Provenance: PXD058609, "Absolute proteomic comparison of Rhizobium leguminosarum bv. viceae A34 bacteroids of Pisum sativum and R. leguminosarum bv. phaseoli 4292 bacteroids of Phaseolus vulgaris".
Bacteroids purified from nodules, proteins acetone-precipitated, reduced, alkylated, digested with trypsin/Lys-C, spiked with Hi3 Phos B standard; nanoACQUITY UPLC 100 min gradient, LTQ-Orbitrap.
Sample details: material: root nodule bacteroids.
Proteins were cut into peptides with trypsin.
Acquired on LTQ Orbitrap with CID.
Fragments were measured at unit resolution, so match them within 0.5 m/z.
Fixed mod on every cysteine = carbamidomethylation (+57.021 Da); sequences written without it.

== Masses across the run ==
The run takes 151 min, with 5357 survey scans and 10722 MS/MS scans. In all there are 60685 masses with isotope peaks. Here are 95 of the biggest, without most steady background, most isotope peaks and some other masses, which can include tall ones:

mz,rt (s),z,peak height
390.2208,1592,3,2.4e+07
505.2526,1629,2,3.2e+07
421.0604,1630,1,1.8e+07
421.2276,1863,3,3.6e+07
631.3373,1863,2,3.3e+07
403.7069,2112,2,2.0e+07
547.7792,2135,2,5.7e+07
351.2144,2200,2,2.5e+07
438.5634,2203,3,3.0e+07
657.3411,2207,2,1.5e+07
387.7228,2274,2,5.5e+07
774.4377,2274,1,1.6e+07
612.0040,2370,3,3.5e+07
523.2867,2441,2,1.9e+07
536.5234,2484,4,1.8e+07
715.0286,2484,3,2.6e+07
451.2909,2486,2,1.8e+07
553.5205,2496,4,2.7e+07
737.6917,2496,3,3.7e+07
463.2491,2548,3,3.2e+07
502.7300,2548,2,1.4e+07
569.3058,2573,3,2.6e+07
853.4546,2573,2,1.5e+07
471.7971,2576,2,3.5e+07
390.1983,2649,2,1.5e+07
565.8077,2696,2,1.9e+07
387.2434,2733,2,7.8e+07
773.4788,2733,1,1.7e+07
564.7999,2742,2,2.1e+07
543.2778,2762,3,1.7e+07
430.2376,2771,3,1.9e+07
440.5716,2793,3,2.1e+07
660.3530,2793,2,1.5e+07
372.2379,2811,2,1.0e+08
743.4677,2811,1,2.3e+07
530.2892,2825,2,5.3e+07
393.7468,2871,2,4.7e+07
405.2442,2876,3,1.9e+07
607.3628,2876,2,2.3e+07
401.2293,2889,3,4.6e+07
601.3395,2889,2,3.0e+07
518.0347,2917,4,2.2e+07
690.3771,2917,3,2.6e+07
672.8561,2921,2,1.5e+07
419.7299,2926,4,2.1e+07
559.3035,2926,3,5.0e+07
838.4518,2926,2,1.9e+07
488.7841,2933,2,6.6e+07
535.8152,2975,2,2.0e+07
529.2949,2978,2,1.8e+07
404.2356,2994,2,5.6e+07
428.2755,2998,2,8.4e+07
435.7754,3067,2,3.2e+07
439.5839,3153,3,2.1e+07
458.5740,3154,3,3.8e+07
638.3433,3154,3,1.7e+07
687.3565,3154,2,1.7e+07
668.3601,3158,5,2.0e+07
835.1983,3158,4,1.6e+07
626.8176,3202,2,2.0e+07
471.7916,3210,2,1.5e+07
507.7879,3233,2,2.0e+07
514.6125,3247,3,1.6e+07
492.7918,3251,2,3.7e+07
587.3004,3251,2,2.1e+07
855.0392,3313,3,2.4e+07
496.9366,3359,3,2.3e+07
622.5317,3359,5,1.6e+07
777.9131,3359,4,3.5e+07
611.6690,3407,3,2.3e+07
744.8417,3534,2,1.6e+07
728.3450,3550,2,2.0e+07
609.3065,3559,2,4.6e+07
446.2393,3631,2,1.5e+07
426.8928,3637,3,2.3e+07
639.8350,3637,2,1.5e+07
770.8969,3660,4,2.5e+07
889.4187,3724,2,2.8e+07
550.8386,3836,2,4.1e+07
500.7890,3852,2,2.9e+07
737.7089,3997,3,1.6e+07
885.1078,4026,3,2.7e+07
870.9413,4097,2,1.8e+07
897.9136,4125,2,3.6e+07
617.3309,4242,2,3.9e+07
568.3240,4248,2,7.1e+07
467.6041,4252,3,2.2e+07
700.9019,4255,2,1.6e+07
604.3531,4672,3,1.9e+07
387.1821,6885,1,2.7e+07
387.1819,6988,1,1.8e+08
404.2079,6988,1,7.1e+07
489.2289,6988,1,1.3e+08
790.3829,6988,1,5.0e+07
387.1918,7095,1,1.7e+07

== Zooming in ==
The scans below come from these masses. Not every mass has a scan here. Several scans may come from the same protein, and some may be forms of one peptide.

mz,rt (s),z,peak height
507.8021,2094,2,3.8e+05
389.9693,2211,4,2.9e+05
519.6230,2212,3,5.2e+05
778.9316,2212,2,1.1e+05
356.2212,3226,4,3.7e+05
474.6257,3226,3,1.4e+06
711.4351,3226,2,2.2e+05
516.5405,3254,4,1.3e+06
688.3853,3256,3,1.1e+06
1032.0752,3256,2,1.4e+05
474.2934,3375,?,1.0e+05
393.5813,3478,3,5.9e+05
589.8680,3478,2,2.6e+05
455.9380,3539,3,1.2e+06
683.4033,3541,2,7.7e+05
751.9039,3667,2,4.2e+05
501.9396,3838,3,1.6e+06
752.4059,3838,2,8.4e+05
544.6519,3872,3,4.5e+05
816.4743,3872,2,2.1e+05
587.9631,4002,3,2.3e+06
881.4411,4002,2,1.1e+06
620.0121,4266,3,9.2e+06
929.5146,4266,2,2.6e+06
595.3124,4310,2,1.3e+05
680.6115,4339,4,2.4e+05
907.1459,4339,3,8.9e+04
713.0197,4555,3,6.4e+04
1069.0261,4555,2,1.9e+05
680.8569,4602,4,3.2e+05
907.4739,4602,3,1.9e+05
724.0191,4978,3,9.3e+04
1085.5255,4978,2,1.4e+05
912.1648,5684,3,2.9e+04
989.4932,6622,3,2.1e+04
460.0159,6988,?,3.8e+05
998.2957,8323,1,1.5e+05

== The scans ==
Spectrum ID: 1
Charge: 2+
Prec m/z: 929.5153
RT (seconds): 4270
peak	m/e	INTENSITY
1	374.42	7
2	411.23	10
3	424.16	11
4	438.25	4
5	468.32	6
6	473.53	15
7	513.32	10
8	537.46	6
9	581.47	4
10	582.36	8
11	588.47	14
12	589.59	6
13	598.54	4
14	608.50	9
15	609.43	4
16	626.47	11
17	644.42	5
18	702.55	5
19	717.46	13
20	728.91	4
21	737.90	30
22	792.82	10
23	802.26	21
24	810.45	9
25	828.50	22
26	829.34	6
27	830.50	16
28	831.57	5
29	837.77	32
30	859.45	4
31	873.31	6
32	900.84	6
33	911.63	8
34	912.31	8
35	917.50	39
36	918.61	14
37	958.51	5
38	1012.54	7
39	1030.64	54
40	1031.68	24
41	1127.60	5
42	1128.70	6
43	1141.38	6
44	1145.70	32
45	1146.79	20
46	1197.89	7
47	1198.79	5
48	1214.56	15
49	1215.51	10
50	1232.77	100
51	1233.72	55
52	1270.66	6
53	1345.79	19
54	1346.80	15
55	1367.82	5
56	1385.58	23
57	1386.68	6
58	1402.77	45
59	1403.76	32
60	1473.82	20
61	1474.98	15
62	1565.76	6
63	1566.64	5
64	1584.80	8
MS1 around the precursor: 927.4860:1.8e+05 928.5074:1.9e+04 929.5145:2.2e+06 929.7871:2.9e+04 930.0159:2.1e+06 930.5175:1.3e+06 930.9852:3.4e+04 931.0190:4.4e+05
Peak labels:
- 1232.77: y11+
- 1233.72: y11+ M+1
- 1030.64: y9+
- 1402.77: y13+
- 917.50: y8+
- 1403.76: y13+ M+1
- 1145.70: y10+
- 837.77: y16++
- 737.90: y14++
- 1031.68: y9+ M+1
- 1385.58: b14+
- 828.50: b9+
- 802.26: y15++
- 1473.82: y14+
- 1146.79: y10+ M+1
- 1345.79: y12+
- 830.50: y7+
- 473.53: y4+
- 1214.56: y11-H2O+
- 1474.98: y14+ M+1
- 1346.80: y12+ M+1
- 918.61: y8+ M+1
- 588.47: y5+
- 717.46: y6+
- 626.47: b7+
- 1215.51: y11-H2O+ M+1
- 513.32: b6+
- 810.45: b9-H2O+
- 608.50: b7-H2O+
- 1584.80: y15-H2O+
- 1012.54: y9-H2O+
- 374.42: y3+
- 1386.68: b14+ M+1
- 1270.66: b13+
- 589.59: y5+ M+1
- 1565.76: b16-H2O+
- 829.34: b9+ M+1
- 1128.70: y10-NH3+
- 1367.82: b14-H2O+
- 1127.60: y10-H2O+
- 1566.64: b16-H2O+ M+1
- 831.57: y7+ M+1
- 609.43: b7-H2O+ M+1
- 438.25: b5-H2O+
- 598.54: a7+
First choice: LAAEAGLSDLSLEDVVKK
Confidence: near certain, 99%

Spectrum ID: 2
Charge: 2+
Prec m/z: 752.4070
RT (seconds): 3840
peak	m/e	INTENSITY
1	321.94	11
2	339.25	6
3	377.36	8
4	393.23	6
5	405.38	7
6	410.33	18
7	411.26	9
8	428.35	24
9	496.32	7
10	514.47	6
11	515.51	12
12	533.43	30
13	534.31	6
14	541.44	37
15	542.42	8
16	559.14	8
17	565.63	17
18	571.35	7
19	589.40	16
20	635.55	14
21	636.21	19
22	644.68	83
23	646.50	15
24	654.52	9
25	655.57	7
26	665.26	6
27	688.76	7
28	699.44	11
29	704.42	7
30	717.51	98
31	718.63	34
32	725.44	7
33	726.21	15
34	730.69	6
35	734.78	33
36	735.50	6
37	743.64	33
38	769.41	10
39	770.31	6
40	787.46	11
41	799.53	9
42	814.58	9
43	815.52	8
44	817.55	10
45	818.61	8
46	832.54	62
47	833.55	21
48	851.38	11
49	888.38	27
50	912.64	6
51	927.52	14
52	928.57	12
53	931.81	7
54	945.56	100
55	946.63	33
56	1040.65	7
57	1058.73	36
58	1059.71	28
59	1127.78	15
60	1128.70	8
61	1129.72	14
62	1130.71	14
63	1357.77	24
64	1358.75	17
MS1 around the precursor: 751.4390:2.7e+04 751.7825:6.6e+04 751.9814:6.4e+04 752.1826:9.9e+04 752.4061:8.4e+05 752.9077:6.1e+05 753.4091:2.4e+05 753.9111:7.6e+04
Peak labels:
- 945.56: y8+
- 717.51: y6+
- 644.68: y12++
- 832.54: y7+
- 541.44: b6-H2O+
- 1058.73: y9+
- 718.63: y6+ M+1
- 946.63: y8+ M+1
- 743.64: p-H2O++
- 533.43: y4+
- 1059.71: y9+ M+1
- 428.35: b5-H2O+
- 1357.77: b13+
- 833.55: y7+ M+1
- 1358.75: b13+ M+1
- 565.63: y10++
- 1127.78: b11+
- 646.50: y5+
- 1129.72: y10+
- 927.52: y8-H2O+
- 635.55: y12-H2O++
- 699.44: y6-H2O+
- 787.46: b8+
- 769.41: b8-H2O+
- 654.52: b7-H2O+
- 814.58: y7-H2O+
- 377.36: y3+
- 542.42: b6-H2O+ M+1
- 1128.70: b11+ M+1
- 1040.65: y9-H2O+
- 534.31: y4+ M+1
- 770.31: b8-H2O+ M+1
First choice: SEGTAILDAIRTEK
Confidence: near certain, 99%

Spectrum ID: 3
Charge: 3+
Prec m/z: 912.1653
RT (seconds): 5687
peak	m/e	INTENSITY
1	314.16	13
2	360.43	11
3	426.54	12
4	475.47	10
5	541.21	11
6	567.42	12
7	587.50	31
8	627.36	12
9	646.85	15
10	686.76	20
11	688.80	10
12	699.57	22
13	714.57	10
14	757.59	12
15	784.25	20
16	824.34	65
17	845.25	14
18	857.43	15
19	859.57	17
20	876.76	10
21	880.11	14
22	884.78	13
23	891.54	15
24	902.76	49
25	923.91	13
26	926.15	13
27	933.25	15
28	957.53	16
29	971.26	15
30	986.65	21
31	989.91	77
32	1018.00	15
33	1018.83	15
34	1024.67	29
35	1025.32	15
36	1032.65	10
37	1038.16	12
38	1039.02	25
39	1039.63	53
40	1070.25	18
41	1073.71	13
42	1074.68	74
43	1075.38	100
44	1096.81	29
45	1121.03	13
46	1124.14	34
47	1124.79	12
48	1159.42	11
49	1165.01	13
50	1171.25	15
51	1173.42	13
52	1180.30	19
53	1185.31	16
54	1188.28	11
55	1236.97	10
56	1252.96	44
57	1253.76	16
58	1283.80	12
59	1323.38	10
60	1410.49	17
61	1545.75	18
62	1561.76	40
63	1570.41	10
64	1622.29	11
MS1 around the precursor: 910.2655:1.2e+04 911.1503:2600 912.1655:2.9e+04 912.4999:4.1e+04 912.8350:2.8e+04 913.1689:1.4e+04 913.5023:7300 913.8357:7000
Peak labels:
- 989.91: y19++
- 1074.68: y21++
- 824.34: y16++
- 1252.96: y24++
- 1124.14: y22++
- 587.50: b5+
- 1024.67: b19++
- 1039.02: y20++
- 699.57: b14-H2O++
- 859.57: y17++
- 933.25: y18++
- 1188.28: y23++
- 688.80: y13++
First choice: TEEQVAVIFAGVNGYLDKLPVASVSK
Confidence: very likely, 90%

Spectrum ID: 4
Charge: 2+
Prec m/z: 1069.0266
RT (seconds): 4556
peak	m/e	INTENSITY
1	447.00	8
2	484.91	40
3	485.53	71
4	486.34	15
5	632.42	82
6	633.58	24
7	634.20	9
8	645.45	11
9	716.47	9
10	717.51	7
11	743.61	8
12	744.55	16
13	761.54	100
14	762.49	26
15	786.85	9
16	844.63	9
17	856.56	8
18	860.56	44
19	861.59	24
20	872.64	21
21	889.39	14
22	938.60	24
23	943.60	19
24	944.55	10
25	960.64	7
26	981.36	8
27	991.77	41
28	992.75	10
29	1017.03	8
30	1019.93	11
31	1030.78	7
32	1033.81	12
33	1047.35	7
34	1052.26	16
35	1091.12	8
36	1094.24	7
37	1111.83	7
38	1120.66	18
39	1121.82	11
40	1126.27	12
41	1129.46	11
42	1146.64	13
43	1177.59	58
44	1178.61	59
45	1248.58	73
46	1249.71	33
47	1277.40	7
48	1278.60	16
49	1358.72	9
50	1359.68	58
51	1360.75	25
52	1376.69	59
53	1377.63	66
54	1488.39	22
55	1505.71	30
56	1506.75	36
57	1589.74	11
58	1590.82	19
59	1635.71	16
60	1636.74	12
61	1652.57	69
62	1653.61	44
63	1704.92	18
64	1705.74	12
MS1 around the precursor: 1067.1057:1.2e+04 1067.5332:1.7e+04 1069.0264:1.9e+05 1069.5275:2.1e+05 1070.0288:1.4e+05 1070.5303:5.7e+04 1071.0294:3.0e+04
Peak labels:
- 761.54: y7+ or b7+
- 632.42: y6+
- 1248.58: y12+
- 485.53: y5+
- 1652.57: b15+
- 1376.69: y13+
- 1177.59: y11+
- 1359.68: b13-NH3+ or y13-NH3+
- 1653.61: b15+ M+1
- 860.56: y8+
- 991.77: y9+
- 1249.71: y12+ M+1
- 1505.71: b14+
- 633.58: y6+ M+1
- 861.59: y8+ M+1
- 872.64: b8-NH3+
- 943.60: b9-NH3+
- 1120.66: y10+
- 1704.92: y16+
- 1635.71: b15-NH3+
- 744.55: b7-NH3+ or y7-NH3+
- 486.34: y5+ M+1
- 889.39: b8+
- 1146.64: b11+
- 1705.74: y16+ M+1
- 1636.74: b15-NH3+ M+1
- 645.45: b6-NH3+
- 1129.46: b11-NH3+
- 1589.74: y15+
- 1121.82: y10+ M+1
- 992.75: y9+ M+1
- 944.55: b9-NH3+ M+1
- 1358.72: b13-H2O+ or y13-H2O+
- 960.64: b9+
- 1277.40: b12+
First choice: VYGLDNVQAGEMVEFPGGVR
Confidence: near certain, 99%

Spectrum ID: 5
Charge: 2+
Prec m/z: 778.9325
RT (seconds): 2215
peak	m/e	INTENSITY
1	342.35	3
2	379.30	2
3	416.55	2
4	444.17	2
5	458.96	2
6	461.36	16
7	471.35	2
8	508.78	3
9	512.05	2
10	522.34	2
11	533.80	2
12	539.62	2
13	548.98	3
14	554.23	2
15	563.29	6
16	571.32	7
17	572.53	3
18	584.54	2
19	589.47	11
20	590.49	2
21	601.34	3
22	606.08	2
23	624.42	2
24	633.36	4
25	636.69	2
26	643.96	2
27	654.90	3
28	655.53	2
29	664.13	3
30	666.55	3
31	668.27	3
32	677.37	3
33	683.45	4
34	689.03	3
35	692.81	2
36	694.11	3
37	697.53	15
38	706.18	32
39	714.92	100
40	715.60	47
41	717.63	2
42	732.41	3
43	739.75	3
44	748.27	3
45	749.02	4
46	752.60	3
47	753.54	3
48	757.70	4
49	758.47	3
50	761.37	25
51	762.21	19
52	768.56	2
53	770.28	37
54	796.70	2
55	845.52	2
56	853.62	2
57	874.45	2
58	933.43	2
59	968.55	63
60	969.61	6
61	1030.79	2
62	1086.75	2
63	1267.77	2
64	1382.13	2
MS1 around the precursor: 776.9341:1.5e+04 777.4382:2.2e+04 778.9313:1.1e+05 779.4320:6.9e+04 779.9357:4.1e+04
Peak labels:
- 968.55: b9+
- 770.28: p-H2O++
- 706.18: b13++
- 761.37: y7+
- 589.47: y5+
- 571.32: y5-H2O+
- 969.61: b9+ M+1
- 683.45: b6+
- 666.55: b6-NH3+
- 342.35: b3+
- 874.45: y8+
- 590.49: y5+ M+1
First choice: GQRELVIGDRQTGK
Confidence: near certain, 99%

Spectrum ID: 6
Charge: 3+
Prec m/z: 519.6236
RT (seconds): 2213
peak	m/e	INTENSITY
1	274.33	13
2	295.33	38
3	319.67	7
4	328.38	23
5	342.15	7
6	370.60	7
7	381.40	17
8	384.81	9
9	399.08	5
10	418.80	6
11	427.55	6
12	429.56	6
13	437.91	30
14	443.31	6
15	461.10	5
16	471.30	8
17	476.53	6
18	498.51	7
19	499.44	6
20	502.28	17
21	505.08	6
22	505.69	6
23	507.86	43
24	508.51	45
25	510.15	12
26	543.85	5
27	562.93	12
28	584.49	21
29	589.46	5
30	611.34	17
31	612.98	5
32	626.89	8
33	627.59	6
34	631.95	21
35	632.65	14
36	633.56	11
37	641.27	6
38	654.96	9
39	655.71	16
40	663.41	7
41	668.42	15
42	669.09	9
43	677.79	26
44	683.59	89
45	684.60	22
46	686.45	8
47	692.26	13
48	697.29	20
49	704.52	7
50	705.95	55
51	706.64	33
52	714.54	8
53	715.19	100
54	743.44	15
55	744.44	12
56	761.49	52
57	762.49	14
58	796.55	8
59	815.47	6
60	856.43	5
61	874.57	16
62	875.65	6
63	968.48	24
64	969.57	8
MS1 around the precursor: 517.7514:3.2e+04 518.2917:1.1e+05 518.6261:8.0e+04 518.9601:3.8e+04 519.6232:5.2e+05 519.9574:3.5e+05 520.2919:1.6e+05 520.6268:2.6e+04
Same neutral mass as scan 5, at another charge and at about the same time. Recurring here: scan 5's b6+, b9+, b13++, y5+, y7+ and y8+.
Peak labels:
- 683.59: b6+
- 705.95: b13++
- 761.49: y7+
- 295.33: y5++
- 437.91: y8++
- 677.79: b12++ or y12-H2O++
- 968.48: b9+
- 684.60: b6+ M+1
- 584.49: b5+
- 381.40: y7++
- 874.57: y8+
- 668.42: b12-H2O++
- 762.49: y7+ M+1
- 562.93: b10++
- 626.89: b11++
- 969.57: b9+ M+1
- 686.45: y12++ or y6-H2O+
- 471.30: b4+
- 796.55: b7+
- 704.52: y6+
- 427.55: b8++
- 875.65: y8+ M+1
- 399.08: b7++
- 543.85: y10++
- 589.46: y5+
First choice: GQRELVIGDRQTGK
Confidence: near certain, 99%

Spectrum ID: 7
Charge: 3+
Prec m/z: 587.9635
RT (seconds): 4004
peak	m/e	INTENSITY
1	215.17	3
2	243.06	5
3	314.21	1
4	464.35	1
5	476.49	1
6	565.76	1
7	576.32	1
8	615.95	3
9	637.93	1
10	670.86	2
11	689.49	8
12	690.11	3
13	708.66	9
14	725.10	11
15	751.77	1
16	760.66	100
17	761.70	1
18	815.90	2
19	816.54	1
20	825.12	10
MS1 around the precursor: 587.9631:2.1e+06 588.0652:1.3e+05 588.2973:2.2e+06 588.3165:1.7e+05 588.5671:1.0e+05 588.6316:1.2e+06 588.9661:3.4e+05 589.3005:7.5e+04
Peak labels:
- 760.66: y14++
- 725.10: y13++
- 825.12: y15++
- 689.49: y12++
- 243.06: b2+
- 215.17: a2+
- 615.95: y11++
- 670.86: b13++
- 815.90: y15-H2O++
- 314.21: b3+
First choice: LEAAFTSDLGGYDKFK
Confidence: very likely, 90%

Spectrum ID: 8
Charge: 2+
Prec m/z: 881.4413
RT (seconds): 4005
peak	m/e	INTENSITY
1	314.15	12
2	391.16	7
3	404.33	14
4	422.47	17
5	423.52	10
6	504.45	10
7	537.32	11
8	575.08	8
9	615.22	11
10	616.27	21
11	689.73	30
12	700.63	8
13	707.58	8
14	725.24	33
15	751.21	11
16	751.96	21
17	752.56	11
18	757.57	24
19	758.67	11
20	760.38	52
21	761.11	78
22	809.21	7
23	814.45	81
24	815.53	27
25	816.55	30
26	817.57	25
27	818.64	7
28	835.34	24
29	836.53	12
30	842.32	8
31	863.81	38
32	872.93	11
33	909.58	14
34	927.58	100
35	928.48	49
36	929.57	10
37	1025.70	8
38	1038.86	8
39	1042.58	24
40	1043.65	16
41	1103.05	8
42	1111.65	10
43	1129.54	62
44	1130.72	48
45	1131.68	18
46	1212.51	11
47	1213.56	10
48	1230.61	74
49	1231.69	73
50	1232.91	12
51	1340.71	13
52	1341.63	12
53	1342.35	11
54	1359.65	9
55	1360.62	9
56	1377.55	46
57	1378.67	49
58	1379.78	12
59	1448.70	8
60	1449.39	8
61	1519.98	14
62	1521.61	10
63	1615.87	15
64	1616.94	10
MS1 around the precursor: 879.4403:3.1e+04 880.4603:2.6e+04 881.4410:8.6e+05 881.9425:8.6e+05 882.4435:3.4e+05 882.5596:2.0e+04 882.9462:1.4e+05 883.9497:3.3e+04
The same neutral mass as scan 7, in a different charge state and at about the same time. The peaks in common include scan 7's b3+, y13++ and y14++.
Peak labels:
- 927.58: y8+
- 814.45: y7+
- 1230.61: y11+
- 1129.54: y10+
- 760.38: y14++
- 928.48: y8+ M+1
- 1378.67: y12+ M+1
- 1130.72: y10+ M+1
- 1377.55: y12+
- 725.24: y13++
- 815.53: y7+ M+1
- 1042.58: y9+
- 835.34: b8+
- 757.57: y6+
- 422.47: y3+
- 1043.65: y9+ M+1
- 1615.87: b15+
- 404.33: y3-H2O+
- 1519.98: y14+
- 909.58: y8-H2O+
- 1340.71: b13+
- 836.53: b8+ M+1
- 1341.63: b13+ M+1
- 314.15: b3+
- 537.32: y4+
- 615.22: b6-H2O+
- 758.67: y6+ M+1
- 1111.65: y10-H2O+
- 1616.94: b15+ M+1
- 504.45: a5+
- 1360.62: y12-NH3+
- 1359.65: y12-H2O+
- 700.63: y5+
- 1448.70: y13+
First choice: LEAAFTSDLGGYDKFK
Confidence: near certain, 99%

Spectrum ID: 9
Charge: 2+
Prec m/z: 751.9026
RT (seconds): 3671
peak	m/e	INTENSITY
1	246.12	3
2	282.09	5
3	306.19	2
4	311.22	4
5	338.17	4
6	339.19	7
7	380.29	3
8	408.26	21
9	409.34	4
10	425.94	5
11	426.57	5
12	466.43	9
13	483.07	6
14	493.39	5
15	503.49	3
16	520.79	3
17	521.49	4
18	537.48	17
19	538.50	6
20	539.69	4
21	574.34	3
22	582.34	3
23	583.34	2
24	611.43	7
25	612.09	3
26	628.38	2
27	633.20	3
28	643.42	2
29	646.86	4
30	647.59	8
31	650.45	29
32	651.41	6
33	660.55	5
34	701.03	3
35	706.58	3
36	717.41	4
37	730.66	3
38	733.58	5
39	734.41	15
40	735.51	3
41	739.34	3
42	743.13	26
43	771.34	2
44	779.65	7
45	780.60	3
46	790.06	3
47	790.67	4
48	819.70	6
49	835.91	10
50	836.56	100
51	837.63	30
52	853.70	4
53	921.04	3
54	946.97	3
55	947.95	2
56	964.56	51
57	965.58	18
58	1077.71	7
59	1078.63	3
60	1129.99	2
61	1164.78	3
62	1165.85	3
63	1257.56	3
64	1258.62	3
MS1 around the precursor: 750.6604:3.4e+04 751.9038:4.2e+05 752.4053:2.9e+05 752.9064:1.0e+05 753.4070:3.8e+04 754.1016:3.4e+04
Peak labels:
- 836.56: y7+
- 964.56: y8+
- 837.63: y7+ M+1
- 650.45: y5+
- 743.13: p-H2O++
- 408.26: b5-H2O+
- 965.58: y8+ M+1
- 537.48: y4+
- 466.43: y3+
- 779.65: y6+
- 339.19: b4+
- 1077.71: y9+
- 651.41: y5+ M+1
- 538.50: y4+ M+1
- 311.22: a4+
- 338.17: y2+
- 853.70: b9+
- 521.49: b6-H2O+
- 780.60: y6+ M+1
- 1164.78: y10+
- 706.58: b8-H2O+
- 1078.63: y9+ M+1
First choice: (pyro)-QVAGSIKGELAQYR
Confidence: near certain, 99%

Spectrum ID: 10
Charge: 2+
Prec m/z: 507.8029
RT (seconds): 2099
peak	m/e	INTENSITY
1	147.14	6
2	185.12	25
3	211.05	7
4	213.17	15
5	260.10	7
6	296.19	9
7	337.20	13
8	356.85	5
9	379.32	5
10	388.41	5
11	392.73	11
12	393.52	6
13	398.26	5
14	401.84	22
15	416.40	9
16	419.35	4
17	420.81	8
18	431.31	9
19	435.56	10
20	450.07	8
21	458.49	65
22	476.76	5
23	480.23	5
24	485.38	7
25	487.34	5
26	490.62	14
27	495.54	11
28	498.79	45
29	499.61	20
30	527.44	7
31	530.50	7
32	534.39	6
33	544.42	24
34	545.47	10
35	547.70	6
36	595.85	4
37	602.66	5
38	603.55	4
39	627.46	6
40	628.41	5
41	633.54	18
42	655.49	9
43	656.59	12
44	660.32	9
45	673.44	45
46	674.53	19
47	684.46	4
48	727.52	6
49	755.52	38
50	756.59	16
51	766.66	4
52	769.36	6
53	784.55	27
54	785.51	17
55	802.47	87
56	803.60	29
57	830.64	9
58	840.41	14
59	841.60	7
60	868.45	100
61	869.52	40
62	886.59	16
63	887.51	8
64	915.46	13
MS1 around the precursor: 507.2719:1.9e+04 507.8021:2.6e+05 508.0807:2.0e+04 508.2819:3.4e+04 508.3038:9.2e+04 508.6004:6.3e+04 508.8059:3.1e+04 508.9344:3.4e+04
Peak labels:
- 868.45: b8+
- 802.47: y7+
- 458.49: y8++
- 498.79: p-H2O++
- 673.44: y6+
- 869.52: b8+ M+1
- 755.52: b7+
- 803.60: y7+ M+1
- 185.12: a2+
- 544.42: y5+
- 401.84: y7++
- 674.53: y6+ M+1
- 756.59: b7+ M+1
- 213.17: b2+
- 337.20: y6++
- 915.46: y8+
- 545.47: y5+ M+1
- 260.10: y2+
- 527.44: y5-NH3+
- 627.46: b5+
- 727.52: a7+
- 147.14: y1+
- 388.41: y4+
- 684.46: b6+
First choice: VLEERGALK
Confidence: near certain, 98%

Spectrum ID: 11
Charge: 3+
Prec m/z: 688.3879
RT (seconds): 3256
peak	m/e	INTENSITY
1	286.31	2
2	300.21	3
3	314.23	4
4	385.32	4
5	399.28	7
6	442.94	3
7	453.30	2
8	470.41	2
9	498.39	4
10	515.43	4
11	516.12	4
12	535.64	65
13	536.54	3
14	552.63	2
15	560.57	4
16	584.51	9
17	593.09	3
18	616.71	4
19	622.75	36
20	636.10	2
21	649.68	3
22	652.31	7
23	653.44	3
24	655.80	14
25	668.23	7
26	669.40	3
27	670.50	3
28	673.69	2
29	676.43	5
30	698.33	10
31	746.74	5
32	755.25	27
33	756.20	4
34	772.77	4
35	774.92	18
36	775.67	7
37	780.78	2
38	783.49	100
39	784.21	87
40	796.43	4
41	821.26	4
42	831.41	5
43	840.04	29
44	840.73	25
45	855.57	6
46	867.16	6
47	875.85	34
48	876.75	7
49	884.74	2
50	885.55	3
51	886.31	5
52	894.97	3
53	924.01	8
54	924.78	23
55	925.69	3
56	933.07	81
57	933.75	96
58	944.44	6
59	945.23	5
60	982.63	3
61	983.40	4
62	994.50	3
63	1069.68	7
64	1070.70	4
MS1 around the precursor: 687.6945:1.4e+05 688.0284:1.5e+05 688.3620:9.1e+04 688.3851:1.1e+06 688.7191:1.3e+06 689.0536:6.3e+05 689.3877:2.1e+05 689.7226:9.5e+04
Peak labels:
- 783.49: y15++
- 933.07: y18++
- 535.64: y10++
- 622.75: y18+++
- 875.85: y17++
- 840.04: y16++
- 755.25: y14++
- 774.92: y15-NH3++ or y15-H2O++
- 655.80: y19+++
- 698.33: y13++
- 924.01: y18-H2O++
- 1069.68: y10+
- 385.32: b4+
- 1070.70: y10+ M+1
- 982.63: y19++
First choice: VVDALGNPIDGKGPINATRR
Confidence: near certain, 99%

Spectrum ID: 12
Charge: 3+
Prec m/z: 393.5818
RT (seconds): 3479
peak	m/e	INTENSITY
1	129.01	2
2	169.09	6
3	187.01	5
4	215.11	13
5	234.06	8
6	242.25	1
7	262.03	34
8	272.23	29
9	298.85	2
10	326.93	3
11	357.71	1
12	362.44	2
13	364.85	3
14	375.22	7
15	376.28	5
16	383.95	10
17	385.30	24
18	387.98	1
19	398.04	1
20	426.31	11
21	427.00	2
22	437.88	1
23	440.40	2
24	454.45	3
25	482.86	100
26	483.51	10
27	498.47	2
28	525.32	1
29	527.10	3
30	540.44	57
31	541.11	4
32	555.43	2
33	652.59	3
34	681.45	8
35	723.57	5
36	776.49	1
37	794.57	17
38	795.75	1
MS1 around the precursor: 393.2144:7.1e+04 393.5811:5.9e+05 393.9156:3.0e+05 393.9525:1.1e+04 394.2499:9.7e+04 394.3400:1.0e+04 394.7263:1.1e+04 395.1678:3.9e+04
Peak labels:
- 482.86: y9++
- 540.44: y10++
- 272.23: y2+
- 385.30: y3+
- 794.57: b8+
- 215.11: b2+
- 426.31: y8++
- 681.45: b7+
- 723.57: y7+
- 454.45: b9++
- 326.93: y6++
- 652.59: y6+
- 555.43: y5+
- 498.47: y4+
- 795.75: b8+ M+1
First choice: VDIKAPGIIPR
Confidence: near certain, 99%

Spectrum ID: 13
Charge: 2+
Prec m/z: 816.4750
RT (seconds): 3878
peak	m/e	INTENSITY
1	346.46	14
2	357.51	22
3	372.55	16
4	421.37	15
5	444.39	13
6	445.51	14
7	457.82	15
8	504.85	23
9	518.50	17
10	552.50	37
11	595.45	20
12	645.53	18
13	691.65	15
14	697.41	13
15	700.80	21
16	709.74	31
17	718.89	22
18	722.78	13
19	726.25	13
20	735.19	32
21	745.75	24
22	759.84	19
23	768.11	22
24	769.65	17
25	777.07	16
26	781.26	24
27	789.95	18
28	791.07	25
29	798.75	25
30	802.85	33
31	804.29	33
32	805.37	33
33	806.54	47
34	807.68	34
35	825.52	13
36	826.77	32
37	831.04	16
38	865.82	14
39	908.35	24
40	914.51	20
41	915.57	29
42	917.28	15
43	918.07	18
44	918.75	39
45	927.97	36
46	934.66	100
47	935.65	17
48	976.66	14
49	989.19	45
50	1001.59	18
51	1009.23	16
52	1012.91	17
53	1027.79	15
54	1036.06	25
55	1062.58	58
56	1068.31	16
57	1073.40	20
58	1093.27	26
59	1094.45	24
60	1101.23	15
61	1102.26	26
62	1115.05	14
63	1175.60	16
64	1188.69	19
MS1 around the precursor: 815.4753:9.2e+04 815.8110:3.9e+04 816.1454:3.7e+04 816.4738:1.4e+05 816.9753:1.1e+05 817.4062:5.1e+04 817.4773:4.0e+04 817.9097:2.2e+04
Peak labels:
- 934.66: y8+
- 1062.58: y9+
- 806.54: y7+
- 552.50: b5-H2O+
- 826.77: b7+
- 709.74: y12++
- 357.51: y3+
- 1188.69: b10+
- 935.65: y8+ M+1
- 1175.60: y10+
- 444.39: y4+
First choice: LTELLKQSQFSPLK
Confidence: near certain, 99%

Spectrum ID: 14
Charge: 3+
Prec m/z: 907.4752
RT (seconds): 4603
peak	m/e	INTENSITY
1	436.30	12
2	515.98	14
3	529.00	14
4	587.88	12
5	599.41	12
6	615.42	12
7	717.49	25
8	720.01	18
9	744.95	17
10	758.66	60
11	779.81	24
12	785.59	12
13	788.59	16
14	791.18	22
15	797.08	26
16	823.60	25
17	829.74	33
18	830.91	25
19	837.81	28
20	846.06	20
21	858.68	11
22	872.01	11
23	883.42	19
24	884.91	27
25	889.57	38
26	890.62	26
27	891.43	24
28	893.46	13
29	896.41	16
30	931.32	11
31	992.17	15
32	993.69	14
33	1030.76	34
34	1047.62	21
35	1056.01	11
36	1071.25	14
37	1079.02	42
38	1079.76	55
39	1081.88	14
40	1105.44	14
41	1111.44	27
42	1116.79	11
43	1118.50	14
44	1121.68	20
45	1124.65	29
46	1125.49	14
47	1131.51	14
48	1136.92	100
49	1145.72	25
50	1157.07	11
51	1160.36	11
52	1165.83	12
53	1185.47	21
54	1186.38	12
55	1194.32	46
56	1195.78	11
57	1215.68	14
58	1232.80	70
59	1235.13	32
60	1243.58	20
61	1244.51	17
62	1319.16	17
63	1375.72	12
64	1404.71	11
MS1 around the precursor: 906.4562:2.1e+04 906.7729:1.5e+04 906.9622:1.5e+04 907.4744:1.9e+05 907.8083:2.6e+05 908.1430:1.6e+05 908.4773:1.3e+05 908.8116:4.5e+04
Compared with scan 1, this peptide measures about 862.39 Da heavier. Shared peaks include scan 1's y6+, y9+, y10+, y11+ and y16++. Moved by the same mass: scan 1's b6+ to 1375.72 (b14+ here).
Peak labels:
- 1136.92: y22++
- 1232.80: y11+
- 1194.32: y23++
- 1079.02: y21++
- 1030.76: y9+
- 829.74: y24+++
- 1124.65: b22++
- 837.81: y16++
- 1145.72: y10+
- 717.49: y6+
- 1047.62: b10+
- 846.06: b17++
- 744.95: b15++
- 788.59: b16++
- 993.69: y19++ or b20-H2O++
- 1375.72: b14+
First choice: AYVDN(deam)GNKLAAEAGLSDLSLEDVVKK
Confidence: very likely, 85%
Competing matches: AYVDNGN(deam)KLAAEAGLSDLSLEDVVKK (long shot, 10%)
Same sequence; the site is what is uncertain.

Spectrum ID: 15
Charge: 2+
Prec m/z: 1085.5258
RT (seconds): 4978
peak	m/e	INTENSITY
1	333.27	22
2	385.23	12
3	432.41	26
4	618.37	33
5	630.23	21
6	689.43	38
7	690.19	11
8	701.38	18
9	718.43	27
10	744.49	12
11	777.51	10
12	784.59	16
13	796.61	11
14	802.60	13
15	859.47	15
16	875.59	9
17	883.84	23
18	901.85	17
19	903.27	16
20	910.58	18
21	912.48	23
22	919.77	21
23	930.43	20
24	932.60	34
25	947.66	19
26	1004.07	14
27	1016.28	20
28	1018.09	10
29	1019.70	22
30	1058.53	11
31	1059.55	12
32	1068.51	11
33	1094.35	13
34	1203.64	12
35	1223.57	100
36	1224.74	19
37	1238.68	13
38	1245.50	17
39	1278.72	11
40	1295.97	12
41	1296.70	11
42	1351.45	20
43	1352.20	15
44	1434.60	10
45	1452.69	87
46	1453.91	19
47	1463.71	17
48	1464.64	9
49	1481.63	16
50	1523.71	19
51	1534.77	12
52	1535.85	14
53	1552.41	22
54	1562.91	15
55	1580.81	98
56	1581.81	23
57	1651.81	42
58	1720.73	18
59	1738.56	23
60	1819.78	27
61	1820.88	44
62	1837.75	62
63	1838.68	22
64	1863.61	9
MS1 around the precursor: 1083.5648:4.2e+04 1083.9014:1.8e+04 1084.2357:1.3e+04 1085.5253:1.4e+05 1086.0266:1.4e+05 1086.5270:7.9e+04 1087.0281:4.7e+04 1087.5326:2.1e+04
Peak labels:
- 1223.57: y11+
- 1580.81: y15+
- 1452.69: y13+
- 1837.75: b18+
- 1820.88: b18-NH3+
- 1651.81: y16+
- 689.43: y6+
- 932.60: y8+
- 618.37: y5+
- 1819.78: b18-H2O+
- 718.43: b8+
- 432.41: y4+
- 1581.81: y15+ M+1
- 333.27: y3+
- 1838.68: b18+ M+1
- 1019.70: y9+
- 630.23: b7-NH3+
- 1351.45: y12+
- 930.43: b10-NH3+
- 947.66: b10+
- 1224.74: y11+ M+1
- 1523.71: y14+
- 701.38: b8-NH3+
- 1720.73: b17-H2O+
- 1463.71: b15-H2O+
- 1481.63: b15+
- 1094.35: b11+
- 1238.68: b13+
- 1534.77: b16-H2O+
- 1059.55: y10-NH3+
- 1058.53: y10-H2O+
- 875.59: y7+
First choice: ADFANAGATQFGSGWAWVSVK
Confidence: near certain, 99%

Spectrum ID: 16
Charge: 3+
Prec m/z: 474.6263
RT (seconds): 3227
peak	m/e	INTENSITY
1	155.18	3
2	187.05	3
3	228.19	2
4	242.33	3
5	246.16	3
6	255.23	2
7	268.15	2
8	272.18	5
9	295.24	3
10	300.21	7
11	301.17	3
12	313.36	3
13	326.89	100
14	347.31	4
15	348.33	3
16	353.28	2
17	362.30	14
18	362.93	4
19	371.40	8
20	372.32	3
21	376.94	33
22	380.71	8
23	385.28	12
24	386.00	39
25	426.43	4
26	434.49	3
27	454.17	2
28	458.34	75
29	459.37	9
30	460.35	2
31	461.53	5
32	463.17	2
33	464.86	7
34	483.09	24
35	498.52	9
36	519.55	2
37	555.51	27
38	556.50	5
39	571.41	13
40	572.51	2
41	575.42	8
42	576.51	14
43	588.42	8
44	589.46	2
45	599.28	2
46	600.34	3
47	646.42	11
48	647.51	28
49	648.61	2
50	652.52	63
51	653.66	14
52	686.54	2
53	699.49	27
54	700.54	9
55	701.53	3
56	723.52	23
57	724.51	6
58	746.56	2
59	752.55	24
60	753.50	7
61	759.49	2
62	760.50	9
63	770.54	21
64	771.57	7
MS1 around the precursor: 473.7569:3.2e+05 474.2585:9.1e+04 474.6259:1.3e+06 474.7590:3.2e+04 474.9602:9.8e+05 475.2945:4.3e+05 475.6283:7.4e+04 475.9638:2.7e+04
Against scan 12, this peptide measures about 243.13 Da heavier. Shared peaks include that scan's y3+, y4+, y5+, y6+, y6++, y7+, y8++ and y9++. Moved by the same mass: scan 12's b2+ to 458.34 (b4+ here).
Peak labels:
- 326.89: y6++
- 458.34: b4+
- 652.52: y6+
- 386.00: b7++
- 376.94: b7-H2O++
- 555.51: y5+
- 699.49: b6+
- 752.55: b7-H2O+
- 483.09: y9++
- 723.52: y7+
- 770.54: b7+
- 653.66: y6+ M+1
- 362.30: y7++
- 571.41: b5+
- 385.28: y3+
- 459.37: b4+ M+1
- 498.52: y4+
- 700.54: b6+ M+1
- 771.57: b7+ M+1
- 724.51: y7+ M+1
- 272.18: y2+
- 556.50: y5+ M+1
- 426.43: y8++
- 434.49: b8++
- 255.23: y2-NH3+
- 572.51: b5+ M+1
First choice: SRVDIKAPGIIPR
Confidence: near certain, 99%

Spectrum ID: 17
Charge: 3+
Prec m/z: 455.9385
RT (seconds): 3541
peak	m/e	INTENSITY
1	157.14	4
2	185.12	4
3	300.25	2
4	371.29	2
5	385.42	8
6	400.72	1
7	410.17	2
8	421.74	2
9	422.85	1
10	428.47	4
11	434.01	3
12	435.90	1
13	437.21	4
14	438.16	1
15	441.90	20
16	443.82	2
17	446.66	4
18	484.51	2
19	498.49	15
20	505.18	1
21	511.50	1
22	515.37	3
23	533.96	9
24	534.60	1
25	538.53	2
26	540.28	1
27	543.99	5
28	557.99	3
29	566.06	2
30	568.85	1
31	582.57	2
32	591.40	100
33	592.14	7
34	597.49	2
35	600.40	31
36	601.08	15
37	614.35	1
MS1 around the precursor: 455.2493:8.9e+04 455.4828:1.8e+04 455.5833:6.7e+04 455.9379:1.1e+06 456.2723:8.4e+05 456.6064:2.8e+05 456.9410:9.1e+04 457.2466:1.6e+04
Peak labels:
- 591.40: y11++
- 441.90: y8++
- 498.49: y9++
- 533.96: y10++
- 385.42: y7++
- 185.12: b2+
- 300.25: b3+
- 371.29: b4+
- 597.49: b6+
First choice: AIDALIPVGRGQR
Confidence: very likely, 90%

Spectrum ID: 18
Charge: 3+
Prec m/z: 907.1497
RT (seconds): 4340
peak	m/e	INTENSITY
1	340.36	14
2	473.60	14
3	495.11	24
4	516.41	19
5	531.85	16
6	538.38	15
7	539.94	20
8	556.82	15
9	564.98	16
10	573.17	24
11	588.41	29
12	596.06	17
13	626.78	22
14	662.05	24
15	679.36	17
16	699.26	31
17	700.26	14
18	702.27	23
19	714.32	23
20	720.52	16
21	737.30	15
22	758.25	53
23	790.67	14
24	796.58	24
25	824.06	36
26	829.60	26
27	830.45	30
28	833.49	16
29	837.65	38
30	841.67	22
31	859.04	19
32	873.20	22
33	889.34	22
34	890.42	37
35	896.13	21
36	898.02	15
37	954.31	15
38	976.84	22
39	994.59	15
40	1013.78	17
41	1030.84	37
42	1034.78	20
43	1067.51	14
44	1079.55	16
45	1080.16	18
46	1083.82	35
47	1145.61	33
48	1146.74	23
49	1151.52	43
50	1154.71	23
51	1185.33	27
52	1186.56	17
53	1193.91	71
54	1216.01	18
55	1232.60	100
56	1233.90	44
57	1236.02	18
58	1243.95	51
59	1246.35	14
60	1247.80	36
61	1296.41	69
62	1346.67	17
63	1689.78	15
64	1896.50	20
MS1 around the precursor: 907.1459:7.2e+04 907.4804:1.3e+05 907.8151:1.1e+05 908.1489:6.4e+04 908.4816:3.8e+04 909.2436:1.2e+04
Against scan 14, the neutral mass is about 0.98 Da lighter. The peaks in common include scan 14's y10+, y11+, y16++ and y23++.
Peak labels:
- 1232.60: y11+
- 1193.91: y23++
- 837.65: y16++
- 1145.61: y10+
- 830.45: y7+
- 588.41: y5+
- 702.27: y13++
- 1146.74: y10+ M+1
- 873.20: y17++
- 1079.55: y21++
- 737.30: y14++
- 1689.78: b17+
First choice: AYVDNGNKLAAEAGLSDLSLEDVVKK
Confidence: very likely, 90%

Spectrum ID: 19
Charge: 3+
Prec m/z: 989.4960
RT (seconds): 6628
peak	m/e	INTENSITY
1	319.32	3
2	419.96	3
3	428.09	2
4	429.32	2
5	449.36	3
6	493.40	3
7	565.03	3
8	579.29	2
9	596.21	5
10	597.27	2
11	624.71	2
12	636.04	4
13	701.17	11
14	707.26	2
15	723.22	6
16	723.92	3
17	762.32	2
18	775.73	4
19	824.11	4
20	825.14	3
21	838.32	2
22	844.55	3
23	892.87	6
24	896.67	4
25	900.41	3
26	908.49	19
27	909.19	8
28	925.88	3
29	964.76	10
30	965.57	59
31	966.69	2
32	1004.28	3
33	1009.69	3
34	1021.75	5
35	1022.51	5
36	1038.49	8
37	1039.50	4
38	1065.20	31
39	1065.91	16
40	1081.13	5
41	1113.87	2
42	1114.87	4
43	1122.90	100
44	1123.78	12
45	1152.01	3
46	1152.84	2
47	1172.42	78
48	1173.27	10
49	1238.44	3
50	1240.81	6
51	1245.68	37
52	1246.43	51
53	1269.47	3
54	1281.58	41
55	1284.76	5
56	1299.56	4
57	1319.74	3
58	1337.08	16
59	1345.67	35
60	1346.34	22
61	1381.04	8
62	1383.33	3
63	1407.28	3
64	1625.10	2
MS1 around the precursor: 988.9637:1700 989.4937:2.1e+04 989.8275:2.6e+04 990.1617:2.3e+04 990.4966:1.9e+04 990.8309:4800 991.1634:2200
Peak labels:
- 1122.90: y18++
- 1172.42: y19++
- 1281.58: y21++
- 1245.68: y20++
- 1345.67: y22++
- 1065.20: y17++
- 908.49: y14++
- 1337.08: y22-H2O++ or y22-NH3++
- 701.17: y11++
- 964.76: y15++
- 1038.49: b9+
- 1021.75: y16++
- 1039.50: b9+ M+1
- 319.32: y3+
- 838.32: b7+
First choice: YLEAFVDSLINWDYVLERYEEATK
Confidence: very likely, 90%

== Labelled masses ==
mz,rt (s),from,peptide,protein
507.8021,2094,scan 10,VLEERGALK,atpA
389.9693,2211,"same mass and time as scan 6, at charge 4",GQRELVIGDRQTGK,atpA
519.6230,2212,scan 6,GQRELVIGDRQTGK,atpA
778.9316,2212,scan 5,GQRELVIGDRQTGK,atpA
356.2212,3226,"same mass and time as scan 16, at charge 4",SRVDIKAPGIIPR,atpA
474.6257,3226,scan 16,SRVDIKAPGIIPR,atpA
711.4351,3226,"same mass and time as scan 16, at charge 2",SRVDIKAPGIIPR,atpA
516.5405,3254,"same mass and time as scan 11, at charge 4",VVDALGNPIDGKGPINATRR,atpA
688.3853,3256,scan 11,VVDALGNPIDGKGPINATRR,atpA
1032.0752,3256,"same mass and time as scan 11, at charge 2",VVDALGNPIDGKGPINATRR,atpA
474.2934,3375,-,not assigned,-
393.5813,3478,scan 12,VDIKAPGIIPR,atpA
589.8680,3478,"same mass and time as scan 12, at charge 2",VDIKAPGIIPR,atpA
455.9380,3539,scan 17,AIDALIPVGRGQR,atpA
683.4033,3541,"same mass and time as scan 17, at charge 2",AIDALIPVGRGQR,atpA
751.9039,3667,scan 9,(pyro)-QVAGSIKGELAQYR,atpA
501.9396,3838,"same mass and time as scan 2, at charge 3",SEGTAILDAIRTEK,atpA
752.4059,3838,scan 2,SEGTAILDAIRTEK,atpA
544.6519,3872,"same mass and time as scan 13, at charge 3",LTELLKQSQFSPLK,atpA
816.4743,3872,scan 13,LTELLKQSQFSPLK,atpA
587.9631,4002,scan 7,LEAAFTSDLGGYDKFK,sodB
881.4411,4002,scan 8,LEAAFTSDLGGYDKFK,sodB
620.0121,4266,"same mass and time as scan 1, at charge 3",LAAEAGLSDLSLEDVVKK,sodB
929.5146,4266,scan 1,LAAEAGLSDLSLEDVVKK,sodB
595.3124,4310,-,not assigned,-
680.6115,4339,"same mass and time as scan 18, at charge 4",AYVDNGNKLAAEAGLSDLSLEDVVKK,sodB
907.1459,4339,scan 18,AYVDNGNKLAAEAGLSDLSLEDVVKK,sodB
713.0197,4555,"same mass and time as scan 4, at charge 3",VYGLDNVQAGEMVEFPGGVR,atpA
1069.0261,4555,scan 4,VYGLDNVQAGEMVEFPGGVR,atpA
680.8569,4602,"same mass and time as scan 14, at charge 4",AYVDN(deam)GNKLAAEAGLSDLSLEDVVKK (site uncertain),sodB
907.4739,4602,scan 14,AYVDN(deam)GNKLAAEAGLSDLSLEDVVKK (site uncertain),sodB
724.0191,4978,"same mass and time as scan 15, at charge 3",ADFANAGATQFGSGWAWVSVK,sodB
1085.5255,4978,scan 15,ADFANAGATQFGSGWAWVSVK,sodB
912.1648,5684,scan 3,TEEQVAVIFAGVNGYLDKLPVASVSK,atpA
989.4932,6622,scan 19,YLEAFVDSLINWDYVLERYEEATK,sodB
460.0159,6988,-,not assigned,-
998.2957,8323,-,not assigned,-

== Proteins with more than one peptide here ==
- Scans 1, 7, 8, 14, 15, 18 and 19: 5 peptides of Superoxide dismutase (sodB, A0A1B1C4P7). These scans cover residues 34-59, 97-133 and 177-200 of its 200 residues.
- Scans 2, 3, 4, 5, 6, 9, 10, 11, 12, 13, 16 and 17: 11 peptides of ATP synthase subunit alpha (atpA, A0A6P0DFP9). These scans cover residues 41-60, 107-139, 152-175, 219-227, 385-398, 424-463 and 474-487 of its 509 residues.